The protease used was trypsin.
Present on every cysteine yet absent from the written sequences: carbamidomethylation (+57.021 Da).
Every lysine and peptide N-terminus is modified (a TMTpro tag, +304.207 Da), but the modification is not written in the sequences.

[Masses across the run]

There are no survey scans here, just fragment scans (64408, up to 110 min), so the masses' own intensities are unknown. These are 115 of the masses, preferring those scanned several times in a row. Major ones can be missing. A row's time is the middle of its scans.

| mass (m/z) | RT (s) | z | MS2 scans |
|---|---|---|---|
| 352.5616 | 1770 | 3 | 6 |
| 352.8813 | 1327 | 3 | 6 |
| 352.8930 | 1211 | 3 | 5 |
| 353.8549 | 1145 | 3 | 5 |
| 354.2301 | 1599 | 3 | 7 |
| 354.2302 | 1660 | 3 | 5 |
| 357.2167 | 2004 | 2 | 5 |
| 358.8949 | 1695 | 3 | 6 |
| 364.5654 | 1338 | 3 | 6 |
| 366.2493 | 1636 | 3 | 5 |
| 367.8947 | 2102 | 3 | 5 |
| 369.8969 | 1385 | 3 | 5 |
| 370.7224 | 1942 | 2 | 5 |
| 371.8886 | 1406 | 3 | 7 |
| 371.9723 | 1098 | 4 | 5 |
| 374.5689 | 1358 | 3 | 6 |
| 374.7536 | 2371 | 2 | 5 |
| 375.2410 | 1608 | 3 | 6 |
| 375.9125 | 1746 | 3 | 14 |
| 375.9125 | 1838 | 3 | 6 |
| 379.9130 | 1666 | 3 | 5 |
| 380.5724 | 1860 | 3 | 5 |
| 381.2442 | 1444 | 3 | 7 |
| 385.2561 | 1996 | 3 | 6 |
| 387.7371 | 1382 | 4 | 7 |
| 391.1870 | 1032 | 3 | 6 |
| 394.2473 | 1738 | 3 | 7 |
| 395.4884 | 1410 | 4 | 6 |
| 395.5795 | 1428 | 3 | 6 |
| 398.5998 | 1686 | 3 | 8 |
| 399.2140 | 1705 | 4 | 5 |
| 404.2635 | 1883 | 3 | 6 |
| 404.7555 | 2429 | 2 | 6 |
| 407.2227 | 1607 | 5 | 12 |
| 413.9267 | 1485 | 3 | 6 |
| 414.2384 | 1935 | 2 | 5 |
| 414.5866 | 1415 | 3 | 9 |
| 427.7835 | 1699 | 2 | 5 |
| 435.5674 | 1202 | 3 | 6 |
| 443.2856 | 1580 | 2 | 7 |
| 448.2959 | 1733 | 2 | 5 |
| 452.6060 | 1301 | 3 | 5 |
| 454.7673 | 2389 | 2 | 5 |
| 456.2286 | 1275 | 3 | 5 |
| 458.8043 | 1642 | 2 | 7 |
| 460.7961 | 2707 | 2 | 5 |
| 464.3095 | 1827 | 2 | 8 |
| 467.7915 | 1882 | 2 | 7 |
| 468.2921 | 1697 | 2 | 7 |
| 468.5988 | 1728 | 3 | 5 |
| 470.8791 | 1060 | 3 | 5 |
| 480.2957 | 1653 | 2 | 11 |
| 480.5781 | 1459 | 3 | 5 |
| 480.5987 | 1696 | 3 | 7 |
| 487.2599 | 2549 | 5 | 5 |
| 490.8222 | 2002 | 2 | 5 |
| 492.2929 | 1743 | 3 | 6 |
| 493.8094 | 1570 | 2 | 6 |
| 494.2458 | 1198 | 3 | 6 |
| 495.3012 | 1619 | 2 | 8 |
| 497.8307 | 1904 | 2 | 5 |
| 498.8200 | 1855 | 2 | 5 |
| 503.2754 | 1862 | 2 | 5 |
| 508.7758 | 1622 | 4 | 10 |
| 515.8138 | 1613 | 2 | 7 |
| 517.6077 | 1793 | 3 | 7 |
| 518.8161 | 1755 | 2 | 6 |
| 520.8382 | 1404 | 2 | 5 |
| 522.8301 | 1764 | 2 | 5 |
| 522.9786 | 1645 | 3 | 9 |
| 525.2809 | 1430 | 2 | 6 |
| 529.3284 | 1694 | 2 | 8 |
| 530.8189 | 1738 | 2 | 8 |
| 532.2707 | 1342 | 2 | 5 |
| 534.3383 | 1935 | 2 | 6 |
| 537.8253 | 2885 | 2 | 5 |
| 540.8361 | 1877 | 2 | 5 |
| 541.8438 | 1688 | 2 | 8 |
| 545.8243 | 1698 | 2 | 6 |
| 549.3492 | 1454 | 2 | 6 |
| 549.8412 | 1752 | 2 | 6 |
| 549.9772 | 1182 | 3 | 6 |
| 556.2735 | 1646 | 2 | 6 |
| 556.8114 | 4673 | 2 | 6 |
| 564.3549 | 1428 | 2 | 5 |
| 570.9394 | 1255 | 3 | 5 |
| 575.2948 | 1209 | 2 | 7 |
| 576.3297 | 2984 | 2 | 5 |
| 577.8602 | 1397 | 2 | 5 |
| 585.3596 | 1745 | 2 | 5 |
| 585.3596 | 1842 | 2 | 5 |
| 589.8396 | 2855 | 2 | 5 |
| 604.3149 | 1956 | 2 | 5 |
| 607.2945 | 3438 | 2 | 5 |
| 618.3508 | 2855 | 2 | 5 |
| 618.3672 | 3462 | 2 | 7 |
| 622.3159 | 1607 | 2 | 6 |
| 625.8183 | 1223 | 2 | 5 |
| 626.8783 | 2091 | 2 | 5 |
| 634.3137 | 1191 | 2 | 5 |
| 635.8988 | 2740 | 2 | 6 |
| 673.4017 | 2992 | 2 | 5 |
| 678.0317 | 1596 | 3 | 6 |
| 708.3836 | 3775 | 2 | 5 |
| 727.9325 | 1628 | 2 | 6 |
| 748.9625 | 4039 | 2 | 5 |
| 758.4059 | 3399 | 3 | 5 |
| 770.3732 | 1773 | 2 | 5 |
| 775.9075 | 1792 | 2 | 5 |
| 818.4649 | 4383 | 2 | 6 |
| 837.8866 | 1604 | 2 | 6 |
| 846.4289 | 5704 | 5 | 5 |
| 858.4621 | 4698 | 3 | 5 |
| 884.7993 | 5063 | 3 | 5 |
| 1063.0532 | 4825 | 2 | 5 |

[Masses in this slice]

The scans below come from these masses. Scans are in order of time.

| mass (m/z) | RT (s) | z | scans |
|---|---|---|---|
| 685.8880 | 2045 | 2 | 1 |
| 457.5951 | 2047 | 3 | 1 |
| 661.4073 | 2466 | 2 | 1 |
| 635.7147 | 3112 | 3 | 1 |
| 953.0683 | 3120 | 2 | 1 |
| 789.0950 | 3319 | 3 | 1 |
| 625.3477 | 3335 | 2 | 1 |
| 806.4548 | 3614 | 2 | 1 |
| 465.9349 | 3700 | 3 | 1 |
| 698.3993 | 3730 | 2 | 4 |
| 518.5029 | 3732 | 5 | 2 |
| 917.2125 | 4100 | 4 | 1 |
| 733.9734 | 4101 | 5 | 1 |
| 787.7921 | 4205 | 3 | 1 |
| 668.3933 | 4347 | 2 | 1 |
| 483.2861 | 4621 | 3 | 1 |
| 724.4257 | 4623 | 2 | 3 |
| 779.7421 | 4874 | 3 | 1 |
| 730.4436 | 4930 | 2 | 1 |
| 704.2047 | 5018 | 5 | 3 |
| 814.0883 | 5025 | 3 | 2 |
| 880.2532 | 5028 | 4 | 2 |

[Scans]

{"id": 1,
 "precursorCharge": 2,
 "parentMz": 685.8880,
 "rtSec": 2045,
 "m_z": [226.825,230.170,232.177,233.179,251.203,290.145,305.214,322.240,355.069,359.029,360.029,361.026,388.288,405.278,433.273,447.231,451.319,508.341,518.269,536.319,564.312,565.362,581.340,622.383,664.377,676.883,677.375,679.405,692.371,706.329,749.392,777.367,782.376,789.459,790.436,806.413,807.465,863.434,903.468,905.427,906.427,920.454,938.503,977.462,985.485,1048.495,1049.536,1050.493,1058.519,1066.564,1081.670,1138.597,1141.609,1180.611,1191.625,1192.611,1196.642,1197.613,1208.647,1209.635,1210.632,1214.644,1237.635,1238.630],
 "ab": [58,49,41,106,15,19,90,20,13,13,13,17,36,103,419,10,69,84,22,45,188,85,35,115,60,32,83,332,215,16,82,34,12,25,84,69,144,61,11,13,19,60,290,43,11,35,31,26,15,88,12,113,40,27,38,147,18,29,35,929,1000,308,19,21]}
Assigned peaks:
305.214: tag ion
405.278: a1
433.273: b1
451.319: y1
508.341: y2
536.319: a2
564.312: b2
565.362: y3
622.383: y4
664.377: a3
676.883: parent-H2O^2
677.375: parent-NH3^2
679.405: y5
692.371: b3
749.392: b4
790.436: y6-NH3
806.413: b5
807.465: y6
863.434: b6
920.454: b7
938.503: y7
Peptide call: QMQGGGGK - 99%

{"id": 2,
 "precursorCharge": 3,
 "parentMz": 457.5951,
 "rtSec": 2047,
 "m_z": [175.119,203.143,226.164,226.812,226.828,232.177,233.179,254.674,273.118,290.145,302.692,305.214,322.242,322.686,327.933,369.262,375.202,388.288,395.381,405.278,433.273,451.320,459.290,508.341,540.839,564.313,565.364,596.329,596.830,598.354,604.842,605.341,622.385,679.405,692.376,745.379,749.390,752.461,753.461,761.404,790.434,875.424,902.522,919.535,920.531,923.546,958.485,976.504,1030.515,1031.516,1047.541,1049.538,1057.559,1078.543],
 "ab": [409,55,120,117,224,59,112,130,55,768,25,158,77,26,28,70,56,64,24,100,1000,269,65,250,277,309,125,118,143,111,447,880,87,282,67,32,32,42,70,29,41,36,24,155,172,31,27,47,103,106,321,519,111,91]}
Same neutral mass as scan 1, at another charge and at about the same time. Shared peaks include that scan's b2, b3, b4, y1, y2, y3, y4 and y5.
Assigned peaks:
226.164: y1^2
254.674: y2^2
305.214: tag ion
405.278: a1
433.273: b1
451.320: y1
508.341: y2
564.313: b2
565.364: y3
622.385: y4
679.405: y5
692.376: b3
749.390: b4
790.434: y6-NH3
Peptide call: QMQGGGGK - 99%

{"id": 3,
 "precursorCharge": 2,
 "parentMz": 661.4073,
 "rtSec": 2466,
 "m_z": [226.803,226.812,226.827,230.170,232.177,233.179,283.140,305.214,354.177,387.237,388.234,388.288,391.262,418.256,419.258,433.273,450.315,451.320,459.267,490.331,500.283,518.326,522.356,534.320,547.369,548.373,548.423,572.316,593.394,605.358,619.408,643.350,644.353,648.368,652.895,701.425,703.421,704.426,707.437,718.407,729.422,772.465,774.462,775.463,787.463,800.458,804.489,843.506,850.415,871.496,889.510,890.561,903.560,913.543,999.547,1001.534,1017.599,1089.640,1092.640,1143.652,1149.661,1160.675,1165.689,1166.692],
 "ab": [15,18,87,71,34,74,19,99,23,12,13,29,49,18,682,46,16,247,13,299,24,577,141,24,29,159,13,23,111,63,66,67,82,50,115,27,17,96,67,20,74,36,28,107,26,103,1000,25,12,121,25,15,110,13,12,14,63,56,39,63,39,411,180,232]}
Assigned peaks:
283.140: int PNA
305.214: tag ion
354.177: int PNAA
391.262: a1
419.258: b1
451.320: y1
490.331: a2
518.326: b2
522.356: y2
593.394: y3
652.895: parent-NH3^2
701.425: a4
707.437: y4
729.422: b4
772.465: a5
787.463: y5-NH3
800.458: b5
804.489: y5
843.506: a6
871.496: b6
903.560: y6
Peptide call: NVPNAAK - 99%
Probably co-isolated: QTAVAPK/2 at m/z 661.92, with b2 534.320, y2 548.373, b3 605.358, y3 619.408, b4 704.426, b5 775.463, y6 890.561

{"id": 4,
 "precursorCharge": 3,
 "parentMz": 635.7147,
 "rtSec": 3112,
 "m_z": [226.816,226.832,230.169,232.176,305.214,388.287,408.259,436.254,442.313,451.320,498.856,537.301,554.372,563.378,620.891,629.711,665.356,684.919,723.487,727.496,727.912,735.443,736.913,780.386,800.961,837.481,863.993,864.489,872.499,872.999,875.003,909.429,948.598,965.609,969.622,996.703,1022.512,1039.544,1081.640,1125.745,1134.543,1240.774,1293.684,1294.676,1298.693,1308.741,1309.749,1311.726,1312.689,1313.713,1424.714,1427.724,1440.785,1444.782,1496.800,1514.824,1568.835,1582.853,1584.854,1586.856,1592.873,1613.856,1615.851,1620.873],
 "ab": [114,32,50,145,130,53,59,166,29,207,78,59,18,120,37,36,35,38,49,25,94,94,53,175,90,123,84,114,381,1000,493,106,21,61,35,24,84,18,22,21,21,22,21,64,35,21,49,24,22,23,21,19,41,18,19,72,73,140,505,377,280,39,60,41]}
Assigned peaks:
305.214: tag ion
408.259: a1
436.254: b1
442.313: y2^2
451.320: y1
498.856: y3^2
537.301: b2
554.372: y4-H2O^2
563.378: y4^2
620.891: y5^2
629.711: parent-H2O^3
665.356: b3
684.919: y6^2
727.912: b7^2
735.443: y7^2
780.386: b4
909.429: b5
996.703: y3
1022.512: b6
1125.745: y4
1240.774: y5
Peptide call: MTQDELKK - 99%

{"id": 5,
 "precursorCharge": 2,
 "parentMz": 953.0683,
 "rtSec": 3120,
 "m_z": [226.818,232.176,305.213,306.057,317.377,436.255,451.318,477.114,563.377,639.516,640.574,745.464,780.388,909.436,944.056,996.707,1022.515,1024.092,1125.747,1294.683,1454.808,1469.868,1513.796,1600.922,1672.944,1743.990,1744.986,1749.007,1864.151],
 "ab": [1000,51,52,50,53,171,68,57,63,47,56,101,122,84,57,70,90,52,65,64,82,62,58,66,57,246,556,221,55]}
The same neutral mass as scan 4, in a different charge state and at about the same time. Shared peaks include scan 4's b1, b4, b5, b6, y1, y3, y4 and y4^2.
Assigned peaks:
305.213: tag ion
436.255: b1
451.318: y1
563.377: y4^2
780.388: b4
909.436: b5
944.056: parent-H2O^2
996.707: y3
1022.515: b6
1125.747: y4
1454.808: b7
1469.868: y7
Peptide call: MTQDELKK - 99%

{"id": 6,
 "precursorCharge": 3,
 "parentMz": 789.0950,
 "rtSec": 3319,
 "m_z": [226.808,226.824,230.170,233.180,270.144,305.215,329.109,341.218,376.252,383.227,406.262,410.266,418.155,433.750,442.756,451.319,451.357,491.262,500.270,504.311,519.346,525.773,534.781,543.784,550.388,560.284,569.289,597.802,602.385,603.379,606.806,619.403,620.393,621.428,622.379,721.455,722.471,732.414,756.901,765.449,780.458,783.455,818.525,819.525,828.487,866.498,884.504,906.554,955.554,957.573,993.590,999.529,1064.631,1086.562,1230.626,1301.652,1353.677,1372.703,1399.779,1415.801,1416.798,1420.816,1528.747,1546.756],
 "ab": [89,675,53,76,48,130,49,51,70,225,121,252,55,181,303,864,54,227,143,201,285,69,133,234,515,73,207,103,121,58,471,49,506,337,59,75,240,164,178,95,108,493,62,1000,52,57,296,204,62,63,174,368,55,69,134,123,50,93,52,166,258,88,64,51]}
Assigned peaks:
270.144: int PTA
305.215: tag ion
406.262: b1
410.266: y5^2
451.319: y1
519.346: b2
550.388: y2
602.385: b3-H2O
620.393: b3
621.428: y3
722.471: y4
765.449: b4-H2O
783.455: b4
819.525: y5
866.498: b5-H2O
884.504: b5
906.554: y6
993.590: y7
999.529: b6
1064.631: y8
1086.562: b7
1230.626: b9
1301.652: b10
1528.747: b13-H2O
1546.756: b13
Peptide call: TITYTDSSGAASSPTAVK - 99%

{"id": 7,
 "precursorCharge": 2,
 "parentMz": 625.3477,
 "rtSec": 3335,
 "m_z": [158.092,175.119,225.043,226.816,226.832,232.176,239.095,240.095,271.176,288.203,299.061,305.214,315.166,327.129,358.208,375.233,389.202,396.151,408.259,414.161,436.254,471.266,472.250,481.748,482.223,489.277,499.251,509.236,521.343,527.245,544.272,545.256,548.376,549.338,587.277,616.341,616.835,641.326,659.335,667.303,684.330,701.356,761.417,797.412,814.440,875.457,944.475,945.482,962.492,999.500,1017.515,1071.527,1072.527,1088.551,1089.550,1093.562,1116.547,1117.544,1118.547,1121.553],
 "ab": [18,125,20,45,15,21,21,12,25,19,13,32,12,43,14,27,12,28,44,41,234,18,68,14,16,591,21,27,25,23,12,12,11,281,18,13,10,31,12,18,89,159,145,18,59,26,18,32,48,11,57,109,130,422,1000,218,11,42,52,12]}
Assigned peaks:
158.092: y1-NH3
175.119: y1
271.176: y2-NH3
288.203: y2
305.214: tag ion
315.166: int NSL
327.129: int PDN
358.208: y3-NH3
375.233: y3
408.259: a1
414.161: int PDNS
436.254: b1
471.266: y4-H2O
472.250: y4-NH3
489.277: y4
521.343: a2
527.245: int PDNSL
549.338: b2
587.277: y5-NH3
616.341: parent-H2O^2
616.835: parent-NH3^2
684.330: y6-NH3
701.356: y6
761.417: b4
797.412: y7-NH3
814.440: y7
875.457: b5
944.475: b6-H2O
962.492: b6
Peptide call: MIPDNSLR - 99%

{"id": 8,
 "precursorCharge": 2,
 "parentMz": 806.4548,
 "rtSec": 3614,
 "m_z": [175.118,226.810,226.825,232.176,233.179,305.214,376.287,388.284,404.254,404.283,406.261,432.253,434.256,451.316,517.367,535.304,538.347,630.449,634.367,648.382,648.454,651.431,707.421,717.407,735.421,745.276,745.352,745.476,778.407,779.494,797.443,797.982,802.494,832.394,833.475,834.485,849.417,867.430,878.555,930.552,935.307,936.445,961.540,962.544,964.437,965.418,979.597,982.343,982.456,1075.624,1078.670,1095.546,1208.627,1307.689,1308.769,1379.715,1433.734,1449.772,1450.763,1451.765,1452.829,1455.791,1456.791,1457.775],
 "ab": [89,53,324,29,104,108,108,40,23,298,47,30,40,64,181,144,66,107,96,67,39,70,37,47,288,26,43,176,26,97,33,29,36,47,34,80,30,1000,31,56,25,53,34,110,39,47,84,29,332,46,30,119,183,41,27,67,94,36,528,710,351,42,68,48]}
Assigned peaks:
175.118: y1
305.214: tag ion
376.287: a1
404.283: b1
432.253: y4
517.367: b2
630.449: b3
745.476: b4
797.443: parent-H2O^2
802.494: b5
849.417: y8-H2O
867.430: y8
930.552: b6
964.437: y9-H2O
965.418: y9-NH3
982.456: y9
1075.624: b7-H2O
1095.546: y10
1208.627: y11
Peptide call: VILN[Deamidated]GQYSGTVR - 99%

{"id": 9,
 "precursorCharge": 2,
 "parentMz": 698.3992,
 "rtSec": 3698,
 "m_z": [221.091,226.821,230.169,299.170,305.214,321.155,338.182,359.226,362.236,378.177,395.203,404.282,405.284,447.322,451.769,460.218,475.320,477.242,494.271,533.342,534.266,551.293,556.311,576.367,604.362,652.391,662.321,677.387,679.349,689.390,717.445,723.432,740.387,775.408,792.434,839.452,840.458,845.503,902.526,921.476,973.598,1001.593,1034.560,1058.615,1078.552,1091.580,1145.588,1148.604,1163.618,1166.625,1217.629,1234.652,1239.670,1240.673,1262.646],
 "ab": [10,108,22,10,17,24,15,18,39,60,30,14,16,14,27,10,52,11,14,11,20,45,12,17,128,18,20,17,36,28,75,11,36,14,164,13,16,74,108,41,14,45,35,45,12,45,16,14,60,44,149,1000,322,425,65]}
Assigned peaks:
299.170: int LQG
305.214: tag ion
321.155: y2-NH3
338.182: y2
362.236: b1
378.177: y3-NH3
395.203: y3
447.322: a2
475.320: b2
477.242: y4-NH3
494.271: y4
534.266: y5-NH3
551.293: y5
576.367: a3
604.362: b3
662.321: y6-NH3
679.349: y6
689.390: parent-H2O^2
717.445: b4
775.408: y7-NH3
792.434: y7
845.503: b5
902.526: b6
921.476: y8
973.598: a7
1001.593: b7
1034.560: y9
1058.615: b8
Peptide call: GLELQGVGYR - 99%
Probably co-isolated: ASYNVEGAFQASNK/3 at m/z 698.71, with y3 652.391, y4 723.432, b4 740.387, b5 839.452

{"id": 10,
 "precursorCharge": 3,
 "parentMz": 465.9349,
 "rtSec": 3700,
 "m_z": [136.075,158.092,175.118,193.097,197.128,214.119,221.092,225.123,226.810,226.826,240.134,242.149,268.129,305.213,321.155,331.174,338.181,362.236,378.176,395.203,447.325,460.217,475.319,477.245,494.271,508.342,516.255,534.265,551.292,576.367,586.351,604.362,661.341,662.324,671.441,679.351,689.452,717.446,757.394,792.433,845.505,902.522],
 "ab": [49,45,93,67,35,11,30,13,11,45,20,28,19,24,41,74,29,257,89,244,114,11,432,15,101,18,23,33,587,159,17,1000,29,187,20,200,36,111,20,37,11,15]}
Same neutral mass as scan 9, in a different charge state and at about the same time. Recurring here: scan 9's b5, b6, y2, y3, y4, y5, y6 and y7.
Assigned peaks:
136.075: immonium Y
158.092: y1-NH3
175.118: y1
193.097: int GY-CO
214.119: int GVG
221.092: int GY
242.149: int LQ
305.213: tag ion
321.155: y2-NH3
338.181: y2
362.236: b1
378.176: y3-NH3
395.203: y3
447.325: a2
475.319: b2
477.245: y4-NH3
494.271: y4
534.265: y5-NH3
551.292: y5
576.367: a3
586.351: b3-H2O
604.362: b3
662.324: y6-NH3
679.351: y6
689.452: a4
717.446: b4
792.433: y7
845.505: b5
902.522: b6
Peptide call: GLELQGVGYR - 99%

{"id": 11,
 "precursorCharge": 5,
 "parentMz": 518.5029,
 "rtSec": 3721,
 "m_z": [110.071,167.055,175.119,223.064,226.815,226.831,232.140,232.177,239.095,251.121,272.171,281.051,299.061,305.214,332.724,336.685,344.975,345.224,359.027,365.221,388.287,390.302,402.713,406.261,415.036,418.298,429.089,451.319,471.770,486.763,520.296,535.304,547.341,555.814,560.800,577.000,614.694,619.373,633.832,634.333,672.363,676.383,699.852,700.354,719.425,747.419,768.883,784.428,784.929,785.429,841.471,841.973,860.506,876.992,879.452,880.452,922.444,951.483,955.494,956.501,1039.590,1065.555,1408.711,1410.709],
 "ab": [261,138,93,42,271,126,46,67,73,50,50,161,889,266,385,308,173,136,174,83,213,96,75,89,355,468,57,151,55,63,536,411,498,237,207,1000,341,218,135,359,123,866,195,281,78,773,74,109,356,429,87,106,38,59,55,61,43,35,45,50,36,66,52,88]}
Assigned peaks:
305.214: tag ion
332.724: y3^2
390.302: a1
418.298: b1
451.319: y1
471.770: y5^2
520.296: y6^2
547.341: b2
555.814: y7^2
577.000: y10^3
614.694: y11^3
619.373: int GEK
676.383: b3
719.425: a4
747.419: b4
860.506: b5
1039.590: y6
Peptide call: IEEALGEKAPYN[Deamidated]GRK - 98%

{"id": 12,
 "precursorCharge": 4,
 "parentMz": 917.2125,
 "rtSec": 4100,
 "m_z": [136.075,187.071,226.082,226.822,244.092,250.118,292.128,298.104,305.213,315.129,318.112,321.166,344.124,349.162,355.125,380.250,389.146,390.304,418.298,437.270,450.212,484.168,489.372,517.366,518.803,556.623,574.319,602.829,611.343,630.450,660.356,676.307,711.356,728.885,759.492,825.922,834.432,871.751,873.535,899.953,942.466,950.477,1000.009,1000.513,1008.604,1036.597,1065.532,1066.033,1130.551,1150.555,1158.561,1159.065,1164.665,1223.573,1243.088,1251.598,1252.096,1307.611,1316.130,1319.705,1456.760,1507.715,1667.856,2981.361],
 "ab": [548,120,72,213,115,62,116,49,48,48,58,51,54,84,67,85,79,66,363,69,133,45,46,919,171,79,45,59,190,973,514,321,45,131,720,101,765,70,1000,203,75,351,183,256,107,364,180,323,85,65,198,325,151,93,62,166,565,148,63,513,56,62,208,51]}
Assigned peaks:
136.075: immonium Y
187.071: int GE
226.082: int EN-H2O
244.092: int EN
292.128: int YQ
305.213: tag ion
315.129: int QGE
318.112: int GEM
349.162: int PNH
390.304: a1
418.298: b1
450.212: y4
489.372: a2
517.366: b2
556.623: y12^3
602.829: y8-H2O^2
630.450: b3
660.356: y9^2
676.307: y6
728.885: y10^2
759.492: b4
825.922: y12-NH3^2
834.432: y12^2
873.535: b5
899.953: y13^2
950.477: y14^2
1000.009: y15^2
1000.513: y15^2 iso1
1008.604: a6
1036.597: b6
1065.532: y16^2
1066.033: y16^2 iso1
1158.561: y18^2
1159.065: y18^2 iso1
1164.665: b7
1243.088: y20-NH3^2
1251.598: y20^2
1319.705: y9
1456.760: y10
Peptide call: LVIENYQGEGEMVTMPNHPNKPEMGSR - 99%

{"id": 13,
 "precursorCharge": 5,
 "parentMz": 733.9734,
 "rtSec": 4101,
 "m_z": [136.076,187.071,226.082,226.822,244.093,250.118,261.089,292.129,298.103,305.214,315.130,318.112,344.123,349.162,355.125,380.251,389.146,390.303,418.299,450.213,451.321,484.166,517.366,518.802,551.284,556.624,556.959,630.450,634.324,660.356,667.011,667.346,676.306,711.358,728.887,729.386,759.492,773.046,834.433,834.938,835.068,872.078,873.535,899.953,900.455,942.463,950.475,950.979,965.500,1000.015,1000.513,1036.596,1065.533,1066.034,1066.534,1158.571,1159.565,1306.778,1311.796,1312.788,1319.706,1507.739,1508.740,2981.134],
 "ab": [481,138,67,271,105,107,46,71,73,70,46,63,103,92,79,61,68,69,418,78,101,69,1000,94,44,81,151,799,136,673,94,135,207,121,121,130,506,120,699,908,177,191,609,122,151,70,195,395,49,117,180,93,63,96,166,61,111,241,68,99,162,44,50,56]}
Same neutral mass as scan 12, in a different charge state and at about the same time. Recurring here: that scan's y10^2, y12^2, y12^3, y13^2, y14^2, y15^2, y16^2 and y18^2.
Assigned peaks:
136.076: immonium Y
187.071: int GE
226.082: int EN-H2O
244.093: int EN
261.089: int EM
292.129: int YQ
305.214: tag ion
315.130: int QGE
318.112: int GEM
349.162: int PNH
390.303: a1
418.299: b1
450.213: y4
517.366: b2
556.624: y12^3
556.959: y12^3 iso1
630.450: b3
660.356: y9^2
667.011: y15^3
667.346: y15^3 iso1
676.306: y6
728.887: y10^2
729.386: y10^2 iso1
759.492: b4
834.433: y12^2
834.938: y12^2 iso1
873.535: b5
899.953: y13^2
900.455: y13^2 iso1
950.475: y14^2
950.979: y14^2 iso1
1000.015: y15^2
1000.513: y15^2 iso1
1036.596: b6
1065.533: y16^2
1066.034: y16^2 iso1
1066.534: y16^2 iso2
1158.571: y18^2
1319.706: y9
Peptide call: LVIENYQGEGEMVTMPNHPNKPEMGSR - 99%

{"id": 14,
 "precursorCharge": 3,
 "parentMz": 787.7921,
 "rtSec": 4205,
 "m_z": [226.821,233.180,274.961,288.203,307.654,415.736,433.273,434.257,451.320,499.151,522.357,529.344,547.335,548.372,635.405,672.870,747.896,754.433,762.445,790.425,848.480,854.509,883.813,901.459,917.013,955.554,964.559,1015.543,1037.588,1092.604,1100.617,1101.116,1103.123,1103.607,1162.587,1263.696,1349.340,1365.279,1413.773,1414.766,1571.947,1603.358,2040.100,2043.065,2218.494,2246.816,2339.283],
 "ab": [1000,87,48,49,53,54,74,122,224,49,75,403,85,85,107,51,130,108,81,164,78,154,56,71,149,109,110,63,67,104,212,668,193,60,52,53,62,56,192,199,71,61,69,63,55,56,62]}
Assigned peaks:
288.203: y2
434.257: b1
529.344: y4
547.335: b2
754.433: b9^2
790.425: b5
854.509: y7
917.013: b12^2
955.554: y8
964.559: y15^2
1037.588: b14^2
1571.947: y11
Peptide call: EIGGEPSKTPLDLQLR - 90%

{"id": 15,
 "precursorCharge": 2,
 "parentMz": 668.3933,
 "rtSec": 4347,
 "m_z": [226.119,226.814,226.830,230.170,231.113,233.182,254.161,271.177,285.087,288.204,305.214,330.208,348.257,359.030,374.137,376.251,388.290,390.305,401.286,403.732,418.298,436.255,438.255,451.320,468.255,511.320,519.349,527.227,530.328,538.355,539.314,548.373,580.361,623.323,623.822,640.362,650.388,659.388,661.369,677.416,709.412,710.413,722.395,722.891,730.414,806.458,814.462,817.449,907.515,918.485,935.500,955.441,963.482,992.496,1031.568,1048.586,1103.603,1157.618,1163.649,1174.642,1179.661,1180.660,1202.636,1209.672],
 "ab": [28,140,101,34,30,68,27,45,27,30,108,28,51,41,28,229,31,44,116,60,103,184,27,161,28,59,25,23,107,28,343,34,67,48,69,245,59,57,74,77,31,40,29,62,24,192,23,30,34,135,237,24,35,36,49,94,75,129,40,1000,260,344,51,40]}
Assigned peaks:
271.177: y2-NH3
288.204: y2
305.214: tag ion
390.305: a1
401.286: y3
418.298: b1
519.349: b2
530.328: y4
659.388: parent-H2O^2
677.416: b4
730.414: y6
806.458: b5
817.449: y7
918.485: y8
935.500: b6
1048.586: b7
Peptide call: LTSAEELLR - 99%

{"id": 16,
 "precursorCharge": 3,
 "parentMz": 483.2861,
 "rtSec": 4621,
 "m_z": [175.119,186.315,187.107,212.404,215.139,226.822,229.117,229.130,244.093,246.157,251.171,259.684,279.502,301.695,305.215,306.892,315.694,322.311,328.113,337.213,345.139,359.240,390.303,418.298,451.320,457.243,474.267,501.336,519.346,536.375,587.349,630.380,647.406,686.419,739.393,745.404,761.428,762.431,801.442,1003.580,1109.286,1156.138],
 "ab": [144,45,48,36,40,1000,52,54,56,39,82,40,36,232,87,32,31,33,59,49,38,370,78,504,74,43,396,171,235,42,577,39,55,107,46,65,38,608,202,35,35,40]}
Assigned peaks:
175.119: y1
229.117: int LD
229.130: y2-NH3
244.093: int QD
246.157: y2
305.215: tag ion
345.139: int TQD
359.240: y3
390.303: a1
418.298: b1
457.243: y4-NH3
474.267: y4
501.336: b2-H2O
519.346: b2
587.349: y5
630.380: b3-NH3
647.406: b3
686.419: y6
745.404: b4-NH3
762.431: b4
801.442: y7
Peptide call: LTQDVLDIAR - 99%

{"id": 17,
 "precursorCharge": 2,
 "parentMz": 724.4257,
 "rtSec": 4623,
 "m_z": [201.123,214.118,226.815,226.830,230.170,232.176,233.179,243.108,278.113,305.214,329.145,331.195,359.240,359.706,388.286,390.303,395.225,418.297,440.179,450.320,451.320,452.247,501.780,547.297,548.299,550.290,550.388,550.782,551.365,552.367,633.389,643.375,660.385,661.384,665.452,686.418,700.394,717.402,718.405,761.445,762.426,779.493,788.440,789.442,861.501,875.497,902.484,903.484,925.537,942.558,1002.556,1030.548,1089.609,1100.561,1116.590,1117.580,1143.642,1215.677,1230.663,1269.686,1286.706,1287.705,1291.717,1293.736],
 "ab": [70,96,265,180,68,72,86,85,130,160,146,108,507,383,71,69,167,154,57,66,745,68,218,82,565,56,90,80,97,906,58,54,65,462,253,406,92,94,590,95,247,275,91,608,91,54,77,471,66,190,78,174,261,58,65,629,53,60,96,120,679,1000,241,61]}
The same neutral mass as scan 16, in a different charge state and at about the same time. Recurring here: scan 16's b1, b4, y3 and y6.
Assigned peaks:
305.214: tag ion
359.240: y3
390.303: a1
418.297: b1
686.418: y6
762.426: b4
861.501: b5
1030.548: y9
1089.609: b7
Peptide call: LTQDVLDIAR - 90%
Probably co-isolated: GGELGANVDIYNLTK/3 at m/z 724.74, with y1 451.320, b3 548.299, y2 552.367, b4 661.384, y3 665.452, b5 718.405, y4 779.493, b6 789.442, b7 903.484, y5 942.558, b8 1002.556, b9 1117.580, b10 1230.663

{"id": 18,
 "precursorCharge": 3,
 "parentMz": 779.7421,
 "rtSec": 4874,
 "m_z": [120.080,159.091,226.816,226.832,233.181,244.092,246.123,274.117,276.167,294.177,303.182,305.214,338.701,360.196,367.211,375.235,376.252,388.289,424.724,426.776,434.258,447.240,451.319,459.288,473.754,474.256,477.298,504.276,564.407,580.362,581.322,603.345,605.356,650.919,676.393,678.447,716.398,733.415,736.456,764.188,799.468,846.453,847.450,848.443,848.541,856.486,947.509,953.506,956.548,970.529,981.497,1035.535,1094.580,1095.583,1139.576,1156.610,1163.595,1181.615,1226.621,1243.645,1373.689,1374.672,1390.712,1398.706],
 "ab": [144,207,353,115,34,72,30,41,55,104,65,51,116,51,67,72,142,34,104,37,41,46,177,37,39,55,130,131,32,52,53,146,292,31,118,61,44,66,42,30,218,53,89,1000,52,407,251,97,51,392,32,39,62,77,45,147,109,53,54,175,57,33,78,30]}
Assigned peaks:
120.080: immonium F
159.091: immonium W
244.092: int AGD
246.123: int SW-CO
274.117: int SW
276.167: y2
305.214: tag ion
375.235: y3
376.252: b1
459.288: b2-H2O
477.298: b2
504.276: y4
603.345: y5
605.356: b3
676.393: b4
716.398: b5-NH3
733.415: b5
799.468: y7
848.443: b6
856.486: y8
947.509: b7
953.506: y9-NH3
970.529: y9
981.497: y18^2
1094.580: b8
1095.583: b8 iso1
1139.576: y10-NH3
1156.610: y10
1163.595: b9-H2O
1181.615: b9
1226.621: y11-NH3
1243.645: y11
1373.689: y12-NH3
1390.712: y12
Peptide call: ATQAGDVFSWNGPVVEVTR - 99%

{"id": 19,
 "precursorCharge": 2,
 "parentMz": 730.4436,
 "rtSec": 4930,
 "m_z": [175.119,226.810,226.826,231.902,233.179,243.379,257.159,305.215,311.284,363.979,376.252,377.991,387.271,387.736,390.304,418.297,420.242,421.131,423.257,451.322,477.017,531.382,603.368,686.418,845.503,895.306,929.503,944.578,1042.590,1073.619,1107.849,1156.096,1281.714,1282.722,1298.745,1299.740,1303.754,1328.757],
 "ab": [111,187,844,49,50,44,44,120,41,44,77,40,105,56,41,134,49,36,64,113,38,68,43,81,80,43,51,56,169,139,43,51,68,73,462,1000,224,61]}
Assigned peaks:
175.119: y1
257.159: y2-NH3
305.215: tag ion
387.271: y3
390.304: a1
418.297: b1
531.382: b2
686.418: y6
845.503: b5
929.503: y8
944.578: b6
1042.590: y9
1073.619: b7
Peptide call: LINQ[Deamidated]AVEIVR - 75%; else LIN[Deamidated]QAVEIVR - 25%
Localization is not certain.

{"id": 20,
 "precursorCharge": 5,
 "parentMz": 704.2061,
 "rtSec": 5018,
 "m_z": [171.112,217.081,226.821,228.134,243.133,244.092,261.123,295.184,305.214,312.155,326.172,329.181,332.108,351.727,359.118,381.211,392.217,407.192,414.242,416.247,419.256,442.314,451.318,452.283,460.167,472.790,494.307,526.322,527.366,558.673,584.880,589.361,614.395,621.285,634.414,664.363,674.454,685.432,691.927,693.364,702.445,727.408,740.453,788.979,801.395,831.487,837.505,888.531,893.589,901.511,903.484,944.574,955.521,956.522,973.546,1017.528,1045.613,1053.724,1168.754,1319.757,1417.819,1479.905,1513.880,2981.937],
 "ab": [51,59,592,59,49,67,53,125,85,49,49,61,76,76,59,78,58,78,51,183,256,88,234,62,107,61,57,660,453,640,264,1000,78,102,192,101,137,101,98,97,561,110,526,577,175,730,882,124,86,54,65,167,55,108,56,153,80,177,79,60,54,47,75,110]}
Assigned peaks:
305.214: tag ion
312.155: int PDV
329.181: int NIT
332.108: int TDD
359.118: int DDQ
407.192: int PPPD
419.256: b1
442.314: y2^2
451.318: y1
460.167: int TDDQ
527.366: y4^2
589.361: b3
674.454: a4
702.445: b4
831.487: b5
944.574: b6
1045.613: b7
1053.724: y4
Peptide call: NLGIELTDDQLNITPPPDVNGLKK - 90%

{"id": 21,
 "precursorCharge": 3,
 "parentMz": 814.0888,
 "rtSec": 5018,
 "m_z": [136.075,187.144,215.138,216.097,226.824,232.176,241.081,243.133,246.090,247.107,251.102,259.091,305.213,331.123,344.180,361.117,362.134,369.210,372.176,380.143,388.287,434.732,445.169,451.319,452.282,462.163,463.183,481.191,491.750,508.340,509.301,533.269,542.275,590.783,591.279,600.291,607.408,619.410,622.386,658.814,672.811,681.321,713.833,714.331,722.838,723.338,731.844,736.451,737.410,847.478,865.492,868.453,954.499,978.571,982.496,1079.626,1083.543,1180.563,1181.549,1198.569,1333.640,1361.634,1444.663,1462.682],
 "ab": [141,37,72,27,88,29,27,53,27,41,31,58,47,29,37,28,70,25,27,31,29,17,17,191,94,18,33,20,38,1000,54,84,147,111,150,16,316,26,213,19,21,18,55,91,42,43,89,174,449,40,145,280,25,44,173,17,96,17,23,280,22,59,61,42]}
Assigned peaks:
136.075: immonium Y
187.144: int TL-CO
215.138: int TL
216.097: int NT
241.081: int EE-H2O
243.133: int LE
246.090: int MN
259.091: int EE
305.213: tag ion
331.123: int NTD
344.180: int TLE
361.117: int DMN
362.134: int TDY-H2O
372.176: int LEE
380.143: int TDY
451.319: y1
452.282: b1
462.163: int DMNT
481.191: int TDYT
508.340: y2
509.301: b2
607.408: y3
622.386: b3
736.451: y4
737.410: b4
847.478: y5-H2O
865.492: y5
868.453: b5
954.499: a6
978.571: y6
982.496: b6
1079.626: y7
1083.543: b7
1180.563: b8-H2O
1181.549: b8-NH3
1198.569: b8
1333.640: a9
1361.634: b9
1444.663: b10-H2O
1462.682: b10
Peptide call: FGIDMNTDYTLEEVGK - 99%

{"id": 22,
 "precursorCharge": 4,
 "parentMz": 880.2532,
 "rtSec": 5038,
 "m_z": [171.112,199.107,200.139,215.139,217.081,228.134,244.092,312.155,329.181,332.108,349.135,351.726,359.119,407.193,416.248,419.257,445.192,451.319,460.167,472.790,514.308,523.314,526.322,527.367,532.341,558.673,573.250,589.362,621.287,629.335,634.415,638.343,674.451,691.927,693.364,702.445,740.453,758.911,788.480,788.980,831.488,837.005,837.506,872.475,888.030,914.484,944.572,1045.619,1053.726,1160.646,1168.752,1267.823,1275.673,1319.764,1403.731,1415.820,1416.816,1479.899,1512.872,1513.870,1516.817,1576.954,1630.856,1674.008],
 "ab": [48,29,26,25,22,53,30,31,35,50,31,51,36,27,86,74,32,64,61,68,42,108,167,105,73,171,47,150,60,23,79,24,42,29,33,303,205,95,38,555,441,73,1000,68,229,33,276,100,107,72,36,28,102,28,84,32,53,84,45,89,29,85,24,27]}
Against scan 20, this peptide measures about 0.99 Da heavier. The peaks in common include that scan's b3, b4, b5, b6, b7, y1, y4 and y4^2.
Assigned peaks:
171.112: int LG
199.107: int TP
200.139: int LN-CO
215.139: int LT
217.081: int TD
228.134: int LN
244.092: int DQ
312.155: int PDV
329.181: int NIT
332.108: int TDD
359.119: int DDQ
407.193: int PPPD
419.257: b1
445.192: int LTDD
451.319: y1
460.167: int TDDQ
526.322: y9^3
527.367: y4^2
532.341: b2
558.673: y10^3
589.362: b3
621.287: int PPPDVN[Deamidated]
634.415: y6^2
674.451: a4
691.927: y7^2
702.445: b4
740.453: y8^2
788.980: y9^2
831.488: b5
837.506: y10^2
888.030: y11^2
944.572: b6
1045.619: b7
1053.726: y4
1160.646: b8
1168.752: y5
1267.823: y6
1275.673: b9
1403.731: b10
1479.899: y8
1516.817: b11
1576.954: y9
1630.856: b12
1674.008: y10
Peptide call: NLGIELTDDQLNITPPPDVN[Deamidated]GLKK - 99%

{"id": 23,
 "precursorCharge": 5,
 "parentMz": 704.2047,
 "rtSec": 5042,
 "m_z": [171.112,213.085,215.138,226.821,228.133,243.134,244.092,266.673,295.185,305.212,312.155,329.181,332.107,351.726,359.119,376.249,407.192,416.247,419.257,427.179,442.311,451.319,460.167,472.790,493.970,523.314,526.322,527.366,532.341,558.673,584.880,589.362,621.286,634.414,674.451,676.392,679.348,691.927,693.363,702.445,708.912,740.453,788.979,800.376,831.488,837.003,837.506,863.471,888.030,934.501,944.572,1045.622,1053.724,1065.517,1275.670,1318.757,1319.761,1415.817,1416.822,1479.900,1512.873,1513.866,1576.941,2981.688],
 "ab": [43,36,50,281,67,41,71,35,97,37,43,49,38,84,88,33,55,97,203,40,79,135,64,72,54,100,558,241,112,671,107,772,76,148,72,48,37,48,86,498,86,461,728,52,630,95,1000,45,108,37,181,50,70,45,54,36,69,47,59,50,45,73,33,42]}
Same precursor as scan 20 and at about the same time. The peaks in common include scan 20's b4, b5, b6, b7, y1, y2^2, y4 and y4^2.
Assigned peaks:
305.212: tag ion
312.155: int PDV
329.181: int NIT
332.107: int TDD
359.119: int DDQ
407.192: int PPPD
419.257: b1
442.311: y2^2
451.319: y1
460.167: int TDDQ
527.366: y4^2
532.341: b2
589.362: b3
674.451: a4
702.445: b4
831.488: b5
944.572: b6
1045.622: b7
1053.724: y4
1275.670: b9
Peptide call: NLGIELTDDQLNITPPPDVNGLKK - 99%

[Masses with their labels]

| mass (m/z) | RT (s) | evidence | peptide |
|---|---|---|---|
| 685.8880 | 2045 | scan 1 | QMQGGGGK |
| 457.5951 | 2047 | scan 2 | QMQGGGGK |
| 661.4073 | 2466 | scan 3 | NVPNAAK |
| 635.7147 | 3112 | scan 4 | MTQDELKK |
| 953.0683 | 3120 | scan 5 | MTQDELKK |
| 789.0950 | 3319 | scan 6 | TITYTDSSGAASSPTAVK |
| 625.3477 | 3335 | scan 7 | MIPDNSLR |
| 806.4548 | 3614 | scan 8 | VILN[Deamidated]GQYSGTVR |
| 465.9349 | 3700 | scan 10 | GLELQGVGYR |
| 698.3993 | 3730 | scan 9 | GLELQGVGYR |
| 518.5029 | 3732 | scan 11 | IEEALGEKAPYN[Deamidated]GRK |
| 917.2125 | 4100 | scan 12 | LVIENYQGEGEMVTMPNHPNKPEMGSR |
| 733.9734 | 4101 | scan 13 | LVIENYQGEGEMVTMPNHPNKPEMGSR |
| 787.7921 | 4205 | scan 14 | EIGGEPSKTPLDLQLR |
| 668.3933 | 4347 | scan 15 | LTSAEELLR |
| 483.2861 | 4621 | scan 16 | LTQDVLDIAR |
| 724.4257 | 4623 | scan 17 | LTQDVLDIAR |
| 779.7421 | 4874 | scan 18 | ATQAGDVFSWNGPVVEVTR |
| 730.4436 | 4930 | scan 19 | LINQ[Deamidated]AVEIVR (site uncertain) |
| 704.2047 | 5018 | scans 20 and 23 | NLGIELTDDQLNITPPPDVNGLKK |
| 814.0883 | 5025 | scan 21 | FGIDMNTDYTLEEVGK |
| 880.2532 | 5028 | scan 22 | NLGIELTDDQLNITPPPDVN[Deamidated]GLKK |